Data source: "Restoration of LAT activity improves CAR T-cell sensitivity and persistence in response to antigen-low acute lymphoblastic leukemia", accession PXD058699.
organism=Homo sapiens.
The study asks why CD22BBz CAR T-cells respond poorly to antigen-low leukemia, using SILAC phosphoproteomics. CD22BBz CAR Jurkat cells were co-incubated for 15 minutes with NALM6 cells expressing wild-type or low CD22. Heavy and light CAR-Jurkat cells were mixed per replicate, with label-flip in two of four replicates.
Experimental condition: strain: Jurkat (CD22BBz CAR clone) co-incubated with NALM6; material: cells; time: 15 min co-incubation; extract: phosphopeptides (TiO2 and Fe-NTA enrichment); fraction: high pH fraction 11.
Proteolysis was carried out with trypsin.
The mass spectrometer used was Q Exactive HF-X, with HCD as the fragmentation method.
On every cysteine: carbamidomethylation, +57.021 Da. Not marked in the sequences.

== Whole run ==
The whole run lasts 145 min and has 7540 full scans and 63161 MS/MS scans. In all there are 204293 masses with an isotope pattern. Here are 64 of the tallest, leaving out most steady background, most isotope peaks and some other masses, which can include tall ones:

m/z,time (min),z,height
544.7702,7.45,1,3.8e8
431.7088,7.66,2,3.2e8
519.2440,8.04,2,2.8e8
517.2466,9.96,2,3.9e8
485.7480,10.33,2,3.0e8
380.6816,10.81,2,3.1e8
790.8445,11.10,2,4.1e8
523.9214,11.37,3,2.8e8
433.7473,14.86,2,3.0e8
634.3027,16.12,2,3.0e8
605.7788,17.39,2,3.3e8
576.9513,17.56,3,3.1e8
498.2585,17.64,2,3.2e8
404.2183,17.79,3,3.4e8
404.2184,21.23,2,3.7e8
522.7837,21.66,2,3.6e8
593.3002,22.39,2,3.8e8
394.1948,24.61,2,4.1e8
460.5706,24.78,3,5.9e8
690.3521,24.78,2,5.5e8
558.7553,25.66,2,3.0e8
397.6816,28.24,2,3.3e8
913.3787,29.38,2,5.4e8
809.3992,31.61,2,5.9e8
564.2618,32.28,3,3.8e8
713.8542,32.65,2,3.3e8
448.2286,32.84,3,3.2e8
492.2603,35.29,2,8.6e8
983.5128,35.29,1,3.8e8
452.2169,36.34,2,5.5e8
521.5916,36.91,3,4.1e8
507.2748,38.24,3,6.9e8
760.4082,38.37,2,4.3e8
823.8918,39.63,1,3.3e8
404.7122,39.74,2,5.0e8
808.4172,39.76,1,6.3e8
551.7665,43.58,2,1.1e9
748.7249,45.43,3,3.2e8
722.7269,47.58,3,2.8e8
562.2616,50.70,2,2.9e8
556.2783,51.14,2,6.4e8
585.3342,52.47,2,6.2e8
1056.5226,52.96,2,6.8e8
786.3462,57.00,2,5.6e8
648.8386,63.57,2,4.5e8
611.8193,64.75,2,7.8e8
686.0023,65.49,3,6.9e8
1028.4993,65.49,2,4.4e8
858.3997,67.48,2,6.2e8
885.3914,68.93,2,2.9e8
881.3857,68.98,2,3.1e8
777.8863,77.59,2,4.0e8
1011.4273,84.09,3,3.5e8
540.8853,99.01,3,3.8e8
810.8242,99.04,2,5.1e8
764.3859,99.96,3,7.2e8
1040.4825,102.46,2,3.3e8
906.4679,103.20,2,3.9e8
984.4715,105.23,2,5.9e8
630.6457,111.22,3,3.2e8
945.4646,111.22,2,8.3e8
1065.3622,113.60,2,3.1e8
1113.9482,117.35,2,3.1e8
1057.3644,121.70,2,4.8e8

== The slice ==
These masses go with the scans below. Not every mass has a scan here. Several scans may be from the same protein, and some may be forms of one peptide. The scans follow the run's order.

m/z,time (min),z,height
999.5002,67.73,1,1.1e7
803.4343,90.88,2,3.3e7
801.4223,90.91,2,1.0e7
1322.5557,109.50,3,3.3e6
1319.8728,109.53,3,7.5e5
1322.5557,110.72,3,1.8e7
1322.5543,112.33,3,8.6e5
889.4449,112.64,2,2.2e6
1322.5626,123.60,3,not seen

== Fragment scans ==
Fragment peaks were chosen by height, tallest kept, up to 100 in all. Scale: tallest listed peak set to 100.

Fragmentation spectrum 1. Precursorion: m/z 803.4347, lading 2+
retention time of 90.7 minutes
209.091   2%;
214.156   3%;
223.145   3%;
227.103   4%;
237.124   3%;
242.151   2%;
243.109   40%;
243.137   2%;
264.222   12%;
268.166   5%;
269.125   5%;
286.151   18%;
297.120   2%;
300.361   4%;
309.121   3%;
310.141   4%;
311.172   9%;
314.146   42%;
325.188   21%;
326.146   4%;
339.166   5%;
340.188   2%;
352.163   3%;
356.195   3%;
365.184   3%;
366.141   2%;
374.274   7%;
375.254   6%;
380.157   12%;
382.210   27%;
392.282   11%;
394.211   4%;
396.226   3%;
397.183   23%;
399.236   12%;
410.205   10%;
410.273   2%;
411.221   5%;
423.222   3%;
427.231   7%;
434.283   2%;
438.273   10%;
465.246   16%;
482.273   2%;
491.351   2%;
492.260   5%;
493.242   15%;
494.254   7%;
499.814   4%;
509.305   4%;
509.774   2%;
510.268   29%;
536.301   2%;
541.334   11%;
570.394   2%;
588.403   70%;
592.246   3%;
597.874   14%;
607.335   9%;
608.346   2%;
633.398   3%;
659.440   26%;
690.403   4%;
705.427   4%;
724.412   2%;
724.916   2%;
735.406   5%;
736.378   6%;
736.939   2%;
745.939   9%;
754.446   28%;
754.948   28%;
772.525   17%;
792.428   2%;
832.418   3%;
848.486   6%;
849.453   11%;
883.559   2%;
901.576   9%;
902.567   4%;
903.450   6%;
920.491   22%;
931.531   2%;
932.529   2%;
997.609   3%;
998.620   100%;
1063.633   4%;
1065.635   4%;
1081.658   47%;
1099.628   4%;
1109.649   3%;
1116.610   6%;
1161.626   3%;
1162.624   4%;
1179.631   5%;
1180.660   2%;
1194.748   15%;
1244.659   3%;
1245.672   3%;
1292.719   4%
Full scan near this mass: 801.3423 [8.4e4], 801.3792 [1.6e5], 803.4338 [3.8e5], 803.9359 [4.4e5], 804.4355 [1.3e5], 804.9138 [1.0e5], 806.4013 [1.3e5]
Ion assignments: 264.222: y2, 392.282: y3, 491.351: y4, 588.403: y5, 659.440: y6, 772.525: y7, 901.576: y8, 998.620: y9, 499.814: y9^2, 1179.631: y10, 1292.719: y11, 243.109: b3, 314.146: b4, 427.231: b5, 374.274: y3-H2O, 375.254: y3-NH3, 883.559: y8-H2O, 1081.658: y10-H3PO4, 1161.626: y10-H2O, 541.334: y10-H3PO4^2, 1194.748: y11-H3PO4, 597.874: y11-H3PO4^2, 633.398: y12-H3PO4^2, 297.120: b4-NH3, 410.205: b5-NH3, 510.268: b6-H3PO4, 849.453: b9-H3PO4, 920.491: b10-H3PO4, 1116.610: b12-H3PO4, 1244.659: b13-H3PO4, 286.151: a4, 399.236: a5, 754.446: parent-H3PO4^2, 209.091: int PE-H2O, 214.156: int QI-CO, 227.103: int PE, 242.151: int QI, 243.137: int EL, 268.166: int APV, 325.188: int PVQ, 340.188: int PEL, 356.195: int GNAL, 366.141: int ALT[Phospho], 396.226: int APVQ, 411.221: int PELA, 438.273: int PVQI, 754.948: parent-H3PO4^2 M+1, 1162.624: y10-H2O M+1, 1245.672: b13-H3PO4 M+1
Best hit: AGNALT[Phospho]PELAPVQIK[Label:2H(4)] 0.99
Source protein: TCF3 fusion partner (TFPT, P0C1Z6)

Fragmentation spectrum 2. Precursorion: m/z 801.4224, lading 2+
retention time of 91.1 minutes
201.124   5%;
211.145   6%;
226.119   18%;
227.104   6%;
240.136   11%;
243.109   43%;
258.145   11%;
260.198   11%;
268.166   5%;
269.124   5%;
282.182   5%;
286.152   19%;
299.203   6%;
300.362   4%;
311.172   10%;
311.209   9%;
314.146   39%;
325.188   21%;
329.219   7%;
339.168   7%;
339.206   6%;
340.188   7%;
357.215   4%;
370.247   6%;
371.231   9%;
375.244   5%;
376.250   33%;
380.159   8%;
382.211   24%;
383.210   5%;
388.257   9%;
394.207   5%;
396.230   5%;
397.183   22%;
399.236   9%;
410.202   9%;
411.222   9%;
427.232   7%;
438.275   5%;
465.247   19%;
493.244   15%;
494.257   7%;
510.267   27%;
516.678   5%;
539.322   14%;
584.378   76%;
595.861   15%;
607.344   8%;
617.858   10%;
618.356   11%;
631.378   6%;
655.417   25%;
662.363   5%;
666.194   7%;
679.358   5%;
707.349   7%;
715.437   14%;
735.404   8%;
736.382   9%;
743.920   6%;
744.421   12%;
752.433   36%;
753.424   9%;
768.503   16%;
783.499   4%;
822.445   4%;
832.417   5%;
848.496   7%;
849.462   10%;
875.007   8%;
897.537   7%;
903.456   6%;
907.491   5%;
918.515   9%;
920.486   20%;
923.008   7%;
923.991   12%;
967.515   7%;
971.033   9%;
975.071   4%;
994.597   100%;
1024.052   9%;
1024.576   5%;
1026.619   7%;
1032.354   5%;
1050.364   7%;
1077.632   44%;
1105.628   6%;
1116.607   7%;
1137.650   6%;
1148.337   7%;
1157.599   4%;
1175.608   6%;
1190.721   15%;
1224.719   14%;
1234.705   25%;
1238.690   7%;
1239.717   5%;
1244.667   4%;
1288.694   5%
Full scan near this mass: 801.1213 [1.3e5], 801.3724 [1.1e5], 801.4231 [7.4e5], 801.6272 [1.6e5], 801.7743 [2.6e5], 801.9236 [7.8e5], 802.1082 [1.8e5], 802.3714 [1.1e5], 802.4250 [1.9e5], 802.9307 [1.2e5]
Against scan 1, the neutral mass is about 4.02 Da lighter. Shared peaks include scan 1's b3, b4 and b5. Moved by the same mass: that scan's y2 to 260.198, y3 to 388.257, y5 to 584.378, y6 to 655.417, y7 to 768.503.
Ion assignments: 260.198: y2, 388.257: y3, 584.378: y5, 655.417: y6, 768.503: y7, 897.537: y8, 994.597: y9, 1175.608: y10, 1288.694: y11, 243.109: b3, 314.146: b4, 427.232: b5, 370.247: y3-H2O, 371.231: y3-NH3, 1077.632: y10-H3PO4, 1157.599: y10-H2O, 539.322: y10-H3PO4^2, 1190.721: y11-H3PO4, 595.861: y11-H3PO4^2, 631.378: y12-H3PO4^2, 410.202: b5-NH3, 510.267: b6-H3PO4, 920.486: b10-H3PO4, 1116.607: b12-H3PO4, 1244.667: b13-H3PO4, 286.152: a4, 399.236: a5, 752.433: parent-H3PO4^2, 227.104: int PE, 268.166: int APV, 282.182: int LAP, 325.188: int PVQ, 340.188: int PEL, 411.222: int PELA, 438.275: int PVQI, 607.344: int PELAPV
Best hit: AGNALT[Phospho]PELAPVQIK 0.99
Source protein: TCF3 fusion partner (TFPT, P0C1Z6)

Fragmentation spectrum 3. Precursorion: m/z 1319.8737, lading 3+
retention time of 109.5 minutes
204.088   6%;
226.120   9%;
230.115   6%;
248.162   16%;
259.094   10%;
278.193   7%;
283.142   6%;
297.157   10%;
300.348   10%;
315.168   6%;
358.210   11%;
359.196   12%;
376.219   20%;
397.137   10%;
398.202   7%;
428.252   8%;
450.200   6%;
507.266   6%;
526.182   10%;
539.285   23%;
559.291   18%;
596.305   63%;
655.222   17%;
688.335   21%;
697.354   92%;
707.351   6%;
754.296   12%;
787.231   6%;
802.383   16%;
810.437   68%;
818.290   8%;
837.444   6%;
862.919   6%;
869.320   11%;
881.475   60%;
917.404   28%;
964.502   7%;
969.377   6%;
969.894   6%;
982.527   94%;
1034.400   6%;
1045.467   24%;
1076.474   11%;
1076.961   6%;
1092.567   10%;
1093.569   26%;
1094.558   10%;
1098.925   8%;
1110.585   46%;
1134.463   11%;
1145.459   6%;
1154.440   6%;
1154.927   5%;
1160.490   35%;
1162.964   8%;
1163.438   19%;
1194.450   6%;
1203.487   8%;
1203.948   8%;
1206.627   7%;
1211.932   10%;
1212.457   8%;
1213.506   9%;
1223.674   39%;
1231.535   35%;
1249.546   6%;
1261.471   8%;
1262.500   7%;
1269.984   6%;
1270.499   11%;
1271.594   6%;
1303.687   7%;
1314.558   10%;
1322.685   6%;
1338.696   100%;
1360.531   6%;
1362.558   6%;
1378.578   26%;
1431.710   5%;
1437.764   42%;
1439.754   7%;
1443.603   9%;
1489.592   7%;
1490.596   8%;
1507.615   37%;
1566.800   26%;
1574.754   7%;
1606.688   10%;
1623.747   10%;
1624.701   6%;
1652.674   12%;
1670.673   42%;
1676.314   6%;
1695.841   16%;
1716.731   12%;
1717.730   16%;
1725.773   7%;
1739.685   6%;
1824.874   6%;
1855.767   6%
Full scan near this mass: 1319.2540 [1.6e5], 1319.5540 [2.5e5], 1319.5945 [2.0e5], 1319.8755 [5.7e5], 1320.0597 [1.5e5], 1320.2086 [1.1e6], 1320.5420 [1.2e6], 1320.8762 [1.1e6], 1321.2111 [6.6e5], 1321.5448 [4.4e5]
Ion assignments: 248.162: y2, 376.219: y3, 539.285: y4, 596.305: y5, 697.354: y6, 810.437: y7, 881.475: y8, 982.527: y9, 1110.585: y10, 1223.674: y11, 1338.696: y12, 1437.764: y13, 1566.800: y14, 1695.841: y15, 1824.874: y16, 315.168: b3, 428.252: b4, 559.291: b5, 688.335: b6, 802.383: b7, 917.404: b8, 1045.467: b9, 1160.490: b10, 1231.535: b11, 1378.578: b12, 1507.615: b13, 754.296: b13^2, 1670.673: b14, 358.210: y3-H2O, 359.196: y3-NH3, 964.502: y9-H2O, 1092.567: y10-H2O, 1093.569: y10-NH3, 1206.627: y11-NH3, 297.157: b3-H2O, 450.200: b8-H2O^2, 1213.506: b11-H2O, 1443.603: b13-CH4SO, 1489.592: b13-H2O, 1490.596: b13-NH3, 1652.674: b14-H2O, 1739.685: b15-H3PO4, 1211.932: b20-H3PO4^2, 1261.471: b21-H3PO4^2, 230.115: int QT, 259.094: int EE
Best hit: KGELMENDQDAM[Oxidation]EYS[Phospho]S[Phospho]EEEEVDLQTALTGYQTK 0.90
Source protein: Probable ATP-dependent RNA helicase DDX46 (DDX46, Q7L014)

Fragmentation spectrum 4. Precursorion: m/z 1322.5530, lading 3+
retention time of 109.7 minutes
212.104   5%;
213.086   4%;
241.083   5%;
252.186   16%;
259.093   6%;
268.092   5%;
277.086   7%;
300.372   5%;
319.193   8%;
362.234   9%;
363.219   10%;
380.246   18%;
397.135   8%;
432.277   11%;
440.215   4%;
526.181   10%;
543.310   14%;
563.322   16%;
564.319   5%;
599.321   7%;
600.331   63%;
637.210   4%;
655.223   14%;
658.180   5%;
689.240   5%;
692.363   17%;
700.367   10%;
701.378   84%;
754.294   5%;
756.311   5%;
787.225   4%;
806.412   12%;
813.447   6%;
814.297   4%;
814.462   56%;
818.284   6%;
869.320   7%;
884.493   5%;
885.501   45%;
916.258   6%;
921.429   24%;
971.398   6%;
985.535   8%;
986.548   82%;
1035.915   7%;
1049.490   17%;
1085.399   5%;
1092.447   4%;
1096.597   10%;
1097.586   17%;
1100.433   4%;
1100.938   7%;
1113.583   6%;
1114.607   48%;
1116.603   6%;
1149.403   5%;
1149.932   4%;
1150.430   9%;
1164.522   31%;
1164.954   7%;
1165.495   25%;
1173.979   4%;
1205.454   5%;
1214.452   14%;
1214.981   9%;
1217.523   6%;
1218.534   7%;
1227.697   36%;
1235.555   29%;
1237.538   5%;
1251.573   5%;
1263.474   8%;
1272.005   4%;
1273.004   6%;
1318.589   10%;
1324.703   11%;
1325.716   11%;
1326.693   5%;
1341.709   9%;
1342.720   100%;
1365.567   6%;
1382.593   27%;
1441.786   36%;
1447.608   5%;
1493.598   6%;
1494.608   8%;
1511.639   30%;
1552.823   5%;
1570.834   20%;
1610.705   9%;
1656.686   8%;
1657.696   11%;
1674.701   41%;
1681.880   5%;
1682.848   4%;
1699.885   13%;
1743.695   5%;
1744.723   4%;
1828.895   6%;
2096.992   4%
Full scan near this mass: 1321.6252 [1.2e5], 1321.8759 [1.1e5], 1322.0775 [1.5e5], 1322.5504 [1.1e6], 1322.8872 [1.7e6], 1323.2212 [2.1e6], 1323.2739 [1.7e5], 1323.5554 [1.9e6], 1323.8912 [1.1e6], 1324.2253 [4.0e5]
Ion assignments: 252.186: y2, 380.246: y3, 543.310: y4, 600.331: y5, 701.378: y6, 814.462: y7, 885.501: y8, 986.548: y9, 1114.607: y10, 1227.697: y11, 1342.720: y12, 1441.786: y13, 1570.834: y14, 1699.885: y15, 319.193: b3, 432.277: b4, 563.322: b5, 692.363: b6, 806.412: b7, 921.429: b8, 1049.490: b9, 1164.522: b10, 1235.555: b11, 1382.593: b12, 1511.639: b13, 1674.701: b14, 362.234: y3-H2O, 363.219: y3-NH3, 1096.597: y10-H2O, 1097.586: y10-NH3, 1324.703: y12-H2O, 1552.823: y14-H2O, 1682.848: y15-NH3, 1218.534: b11-NH3, 1318.589: b12-CH4SO, 1365.567: b12-NH3, 1494.608: b13-NH3, 1610.705: b14-CH4SO, 1656.686: b14-H2O, 1263.474: b21-H3PO4^2, 1744.723: b30-H3PO4^2, 241.083: int EE-H2O, 259.093: int EE, 277.086: int M[Oxidation]E, 1325.716: y12-H2O M+1, 1657.696: b14-H2O M+1
Best hit: K[Label:2H(4)]GELMENDQDAM[Oxidation]EYS[Phospho]S[Phospho]EEEEVDLQTALTGYQTK[Label:2H(4)] 0.90; else K[Label:2H(4)]GELMENDQDAM[Oxidation]EY[Phospho]SS[Phospho]EEEEVDLQTALTGYQTK[Label:2H(4)] 0.05
Localization is not certain.
Source protein: Probable ATP-dependent RNA helicase DDX46 (DDX46, Q7L014)

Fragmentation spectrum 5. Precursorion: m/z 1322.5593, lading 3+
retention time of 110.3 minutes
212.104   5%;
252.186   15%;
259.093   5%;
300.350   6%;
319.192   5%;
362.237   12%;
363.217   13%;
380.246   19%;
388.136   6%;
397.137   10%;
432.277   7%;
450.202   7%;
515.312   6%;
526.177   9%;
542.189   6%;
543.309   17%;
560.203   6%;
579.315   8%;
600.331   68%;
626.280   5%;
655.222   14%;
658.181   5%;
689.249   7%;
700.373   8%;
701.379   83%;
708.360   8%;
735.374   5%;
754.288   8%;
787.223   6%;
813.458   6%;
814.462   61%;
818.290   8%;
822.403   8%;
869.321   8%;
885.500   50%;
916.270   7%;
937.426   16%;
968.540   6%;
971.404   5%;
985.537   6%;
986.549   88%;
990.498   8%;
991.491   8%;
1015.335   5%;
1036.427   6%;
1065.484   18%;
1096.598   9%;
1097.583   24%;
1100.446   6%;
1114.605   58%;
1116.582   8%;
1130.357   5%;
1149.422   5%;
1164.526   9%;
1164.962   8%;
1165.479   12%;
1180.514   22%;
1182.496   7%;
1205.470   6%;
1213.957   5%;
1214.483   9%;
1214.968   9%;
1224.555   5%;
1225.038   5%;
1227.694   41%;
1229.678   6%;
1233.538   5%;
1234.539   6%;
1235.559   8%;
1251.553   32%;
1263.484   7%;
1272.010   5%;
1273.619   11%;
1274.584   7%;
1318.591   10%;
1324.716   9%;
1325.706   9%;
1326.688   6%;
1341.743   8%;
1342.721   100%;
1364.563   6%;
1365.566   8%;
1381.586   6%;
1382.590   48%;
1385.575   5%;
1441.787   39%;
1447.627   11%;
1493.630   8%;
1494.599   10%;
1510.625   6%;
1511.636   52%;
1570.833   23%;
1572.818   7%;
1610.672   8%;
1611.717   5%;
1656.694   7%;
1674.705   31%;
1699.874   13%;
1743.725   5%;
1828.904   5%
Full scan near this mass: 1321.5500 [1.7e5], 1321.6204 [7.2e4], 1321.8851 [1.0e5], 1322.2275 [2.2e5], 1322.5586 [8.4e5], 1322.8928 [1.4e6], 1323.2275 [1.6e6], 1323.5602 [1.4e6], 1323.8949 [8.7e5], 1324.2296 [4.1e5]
The same precursor as scan 4. A modification may sit on another residue here, which would move the fragments between the two sites. The peaks in common include that scan's y8, y9, y10, y11, y12, y13, y14 and y15.
Ion assignments: 252.186: y2, 380.246: y3, 543.309: y4, 600.331: y5, 701.379: y6, 814.462: y7, 885.500: y8, 986.549: y9, 1114.605: y10, 1227.694: y11, 1342.721: y12, 1441.787: y13, 1570.833: y14, 1699.874: y15, 1828.904: y16, 319.192: b3, 432.277: b4, 579.315: b5, 708.360: b6, 822.403: b7, 937.426: b8, 1065.484: b9, 1180.514: b10, 1251.553: b11, 626.280: b11^2, 1382.590: b12, 1511.636: b13, 1674.705: b14, 362.237: y3-H2O, 363.217: y3-NH3, 968.540: y9-H2O, 1096.598: y10-H2O, 1097.583: y10-NH3, 1324.716: y12-H2O, 515.312: b5-CH4SO, 1233.538: b11-H2O, 1318.591: b12-CH4SO, 1365.566: b12-NH3, 1447.627: b13-CH4SO, 1493.630: b13-H2O, 1494.599: b13-NH3, 1656.694: b14-H2O, 1743.725: b15-H3PO4, 1149.422: b19-H3PO4^2, 1213.957: b20-H3PO4^2, 1263.484: b21-H3PO4^2, 259.093: int EE, 388.136: int EEE, 450.202: int TGYQ, 1234.539: b11-H2O M+1
Best hit: K[Label:2H(4)]GELM[Oxidation]ENDQDAMEYS[Phospho]S[Phospho]EEEEVDLQTALTGYQTK[Label:2H(4)] 0.95
Source protein: Probable ATP-dependent RNA helicase DDX46 (DDX46, Q7L014)

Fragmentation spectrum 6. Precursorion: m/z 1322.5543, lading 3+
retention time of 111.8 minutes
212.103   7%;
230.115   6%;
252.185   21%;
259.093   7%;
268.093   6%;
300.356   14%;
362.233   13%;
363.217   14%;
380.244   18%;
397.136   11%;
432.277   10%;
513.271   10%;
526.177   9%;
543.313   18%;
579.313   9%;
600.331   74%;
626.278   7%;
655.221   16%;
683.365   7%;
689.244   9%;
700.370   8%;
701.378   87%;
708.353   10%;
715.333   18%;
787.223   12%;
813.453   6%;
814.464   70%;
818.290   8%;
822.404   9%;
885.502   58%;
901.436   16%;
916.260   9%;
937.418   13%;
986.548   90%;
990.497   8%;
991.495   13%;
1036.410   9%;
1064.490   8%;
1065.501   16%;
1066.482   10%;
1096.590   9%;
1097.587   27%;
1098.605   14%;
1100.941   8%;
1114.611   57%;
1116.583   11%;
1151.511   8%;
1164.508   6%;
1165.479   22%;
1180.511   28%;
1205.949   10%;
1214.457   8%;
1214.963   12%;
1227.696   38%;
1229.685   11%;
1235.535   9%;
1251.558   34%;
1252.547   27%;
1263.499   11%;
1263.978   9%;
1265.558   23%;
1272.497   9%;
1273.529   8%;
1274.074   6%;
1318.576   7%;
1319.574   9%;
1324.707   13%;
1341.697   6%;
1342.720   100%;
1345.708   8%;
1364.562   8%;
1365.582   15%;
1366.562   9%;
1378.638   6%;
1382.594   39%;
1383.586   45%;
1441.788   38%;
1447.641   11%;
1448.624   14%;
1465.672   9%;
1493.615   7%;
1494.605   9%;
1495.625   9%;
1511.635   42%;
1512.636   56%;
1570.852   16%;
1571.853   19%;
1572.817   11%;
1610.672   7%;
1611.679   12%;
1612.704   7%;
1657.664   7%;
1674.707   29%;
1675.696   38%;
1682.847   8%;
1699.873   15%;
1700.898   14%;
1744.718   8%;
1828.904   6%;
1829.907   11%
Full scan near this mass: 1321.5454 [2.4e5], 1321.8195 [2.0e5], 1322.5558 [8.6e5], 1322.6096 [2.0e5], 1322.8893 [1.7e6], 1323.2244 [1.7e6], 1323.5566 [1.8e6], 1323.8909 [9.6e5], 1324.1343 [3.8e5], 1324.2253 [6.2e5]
The same precursor as scan 4, but 2 min later. A modification may sit on another residue here, which would move the fragments between the two sites. The peaks in common include that scan's y7, y8, y9, y10, y11, y12, y13 and y15.
Ion assignments: 252.185: y2, 380.244: y3, 543.313: y4, 600.331: y5, 701.378: y6, 814.464: y7, 885.502: y8, 986.548: y9, 1114.611: y10, 1227.696: y11, 1342.720: y12, 1441.788: y13, 1699.873: y15, 1828.904: y16, 432.277: b4, 579.313: b5, 708.353: b6, 822.404: b7, 937.418: b8, 1180.511: b10, 1251.558: b11, 626.278: b11^2, 1382.594: b12, 1511.635: b13, 1674.707: b14, 362.233: y3-H2O, 363.217: y3-NH3, 683.365: y6-H2O, 1096.590: y10-H2O, 1097.587: y10-NH3, 1324.707: y12-H2O, 1682.847: y15-NH3, 1365.582: b12-NH3, 1447.641: b13-CH4SO, 1493.615: b13-H2O, 1494.605: b13-NH3, 1657.664: b14-NH3, 1263.499: b21-H3PO4^2, 1744.718: b30-H3PO4^2, 212.103: int QT-H2O, 230.115: int QT, 259.093: int EE, 1383.586: b12 M+1, 1512.636: b13 M+1, 1675.696: b14 M+1, 1829.907: y16 M+1
Best hit: K[Label:2H(4)]GELM[Oxidation]ENDQDAMEYS[Phospho]S[Phospho]EEEEVDLQTALTGYQTK[Label:2H(4)] 0.90
Source protein: Probable ATP-dependent RNA helicase DDX46 (DDX46, Q7L014)

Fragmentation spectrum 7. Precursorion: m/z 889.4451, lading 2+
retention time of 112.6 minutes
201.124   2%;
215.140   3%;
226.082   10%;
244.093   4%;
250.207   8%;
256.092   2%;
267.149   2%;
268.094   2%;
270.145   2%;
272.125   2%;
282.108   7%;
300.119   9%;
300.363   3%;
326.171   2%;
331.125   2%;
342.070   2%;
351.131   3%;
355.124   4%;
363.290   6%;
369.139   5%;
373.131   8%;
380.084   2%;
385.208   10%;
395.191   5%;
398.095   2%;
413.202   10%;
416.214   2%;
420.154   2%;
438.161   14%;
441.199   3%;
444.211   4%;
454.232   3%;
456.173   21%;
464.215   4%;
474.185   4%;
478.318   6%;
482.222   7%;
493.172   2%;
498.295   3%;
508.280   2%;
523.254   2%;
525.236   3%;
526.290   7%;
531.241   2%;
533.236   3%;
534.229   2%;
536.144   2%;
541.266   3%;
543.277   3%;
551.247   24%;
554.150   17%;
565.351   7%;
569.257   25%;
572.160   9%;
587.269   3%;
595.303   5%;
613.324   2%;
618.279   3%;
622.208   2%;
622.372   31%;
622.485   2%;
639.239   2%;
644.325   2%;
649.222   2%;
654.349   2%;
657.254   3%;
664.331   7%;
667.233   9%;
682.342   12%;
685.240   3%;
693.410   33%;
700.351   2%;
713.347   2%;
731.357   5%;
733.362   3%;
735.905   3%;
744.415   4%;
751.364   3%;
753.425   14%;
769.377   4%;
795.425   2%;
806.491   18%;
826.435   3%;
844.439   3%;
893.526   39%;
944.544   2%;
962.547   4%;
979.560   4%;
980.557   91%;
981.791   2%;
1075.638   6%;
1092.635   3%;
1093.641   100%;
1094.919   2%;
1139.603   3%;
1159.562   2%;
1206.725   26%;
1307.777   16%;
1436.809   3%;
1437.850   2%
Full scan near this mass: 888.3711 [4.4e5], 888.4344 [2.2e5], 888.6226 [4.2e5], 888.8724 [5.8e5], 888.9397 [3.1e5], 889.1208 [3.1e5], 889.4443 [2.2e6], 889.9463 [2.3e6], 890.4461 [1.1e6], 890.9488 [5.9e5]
Ion assignments: 250.207: y2, 363.290: y3, 478.318: y4, 565.351: y5, 622.372: y6, 693.410: y7, 806.491: y8, 893.526: y9, 980.557: y10, 1093.641: y11, 1206.725: y12, 1307.777: y13, 1436.809: y14, 342.070: b3, 572.160: b5, 685.240: b6, 962.547: y10-H2O, 1075.638: y11-H2O, 753.425: y15-H3PO4^2, 244.093: b3-H3PO4, 474.185: b5-H3PO4, 554.150: b5-H2O, 587.269: b6-H3PO4, 667.233: b6-H2O, 700.351: b7-H3PO4, 657.254: a6, 201.124: int LS, 215.140: int TI, 331.125: int AGSD, 380.084: int S[Phospho]ET-H2O, 398.095: int S[Phospho]ET
Best hit: SSS[Phospho]ETILSSLAGSDIVK[Label:2H(4)] 0.60; else SS[Phospho]SETILSSLAGSDIVK[Label:2H(4)] 0.20; else S[Phospho]SSETILSSLAGSDIVK[Label:2H(4)] 0.20
Localization is not certain.
Source protein: Cerebellar degeneration-related protein 2 (CDR2, Q01850)

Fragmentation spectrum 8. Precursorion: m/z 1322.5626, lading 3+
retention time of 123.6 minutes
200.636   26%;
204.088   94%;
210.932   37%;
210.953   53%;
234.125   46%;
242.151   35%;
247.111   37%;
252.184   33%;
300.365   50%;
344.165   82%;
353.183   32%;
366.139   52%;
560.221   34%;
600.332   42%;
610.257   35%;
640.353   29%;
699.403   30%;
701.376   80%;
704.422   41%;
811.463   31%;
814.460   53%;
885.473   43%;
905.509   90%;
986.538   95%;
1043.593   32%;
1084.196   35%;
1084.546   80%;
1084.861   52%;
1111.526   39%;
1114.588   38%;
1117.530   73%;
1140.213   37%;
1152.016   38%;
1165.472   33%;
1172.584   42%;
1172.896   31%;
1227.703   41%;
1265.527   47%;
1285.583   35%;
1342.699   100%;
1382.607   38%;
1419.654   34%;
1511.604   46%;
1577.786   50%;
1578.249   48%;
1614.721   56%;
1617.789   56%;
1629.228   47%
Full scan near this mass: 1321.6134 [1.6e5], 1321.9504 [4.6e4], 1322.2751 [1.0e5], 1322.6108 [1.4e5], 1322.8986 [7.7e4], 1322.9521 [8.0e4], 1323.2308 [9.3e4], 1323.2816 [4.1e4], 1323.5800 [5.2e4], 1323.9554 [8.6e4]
Same precursor as scan 5, but 13 min later. Shared peaks include that scan's y2, y5, y6, y7, y9, y10, y11 and y12.
Ion assignments: 252.184: y2, 600.332: y5, 701.376: y6, 814.460: y7, 986.538: y9, 1114.588: y10, 1227.703: y11, 1342.699: y12, 1382.607: b12, 1511.604: b13
Best hit: K[Label:2H(4)]GELM[Oxidation]ENDQDAMEYS[Phospho]S[Phospho]EEEEVDLQTALTGYQTK[Label:2H(4)] 0.60; else K[Label:2H(4)]GELMENDQDAM[Oxidation]EY[Phospho]S[Phospho]SEEEEVDLQTALTGYQTK[Label:2H(4)] 0.15; else K[Label:2H(4)]GELM[Oxidation]ENDQDAMEY[Phospho]SS[Phospho]EEEEVDLQTALTGYQTK[Label:2H(4)] 0.10; else K[Label:2H(4)]GELM[Oxidation]ENDQDAMEY[Phospho]S[Phospho]SEEEEVDLQTALTGYQTK[Label:2H(4)] 0.05
Localization is not certain.
Source protein: Probable ATP-dependent RNA helicase DDX46 (DDX46, Q7L014)

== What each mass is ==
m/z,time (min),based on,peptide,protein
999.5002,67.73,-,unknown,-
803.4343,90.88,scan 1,AGNALT[Phospho]PELAPVQIK[Label:2H(4)],TFPT
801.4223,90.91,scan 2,AGNALT[Phospho]PELAPVQIK,TFPT
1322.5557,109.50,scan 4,K[Label:2H(4)]GELMENDQDAM[Oxidation]EYS[Phospho]S[Phospho]EEEEVDLQTALTGYQTK[Label:2H(4)] (site uncertain),DDX46
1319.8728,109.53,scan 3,KGELMENDQDAM[Oxidation]EYS[Phospho]S[Phospho]EEEEVDLQTALTGYQTK,DDX46
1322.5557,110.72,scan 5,K[Label:2H(4)]GELM[Oxidation]ENDQDAMEYS[Phospho]S[Phospho]EEEEVDLQTALTGYQTK[Label:2H(4)],DDX46
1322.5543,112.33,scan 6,K[Label:2H(4)]GELM[Oxidation]ENDQDAMEYS[Phospho]S[Phospho]EEEEVDLQTALTGYQTK[Label:2H(4)],DDX46
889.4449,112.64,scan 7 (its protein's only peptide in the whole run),SSS[Phospho]ETILSSLAGSDIVK[Label:2H(4)] (site uncertain),CDR2 (rests on one peptide)
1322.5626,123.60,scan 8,K[Label:2H(4)]GELM[Oxidation]ENDQDAMEYS[Phospho]S[Phospho]EEEEVDLQTALTGYQTK[Label:2H(4)] (site uncertain),DDX46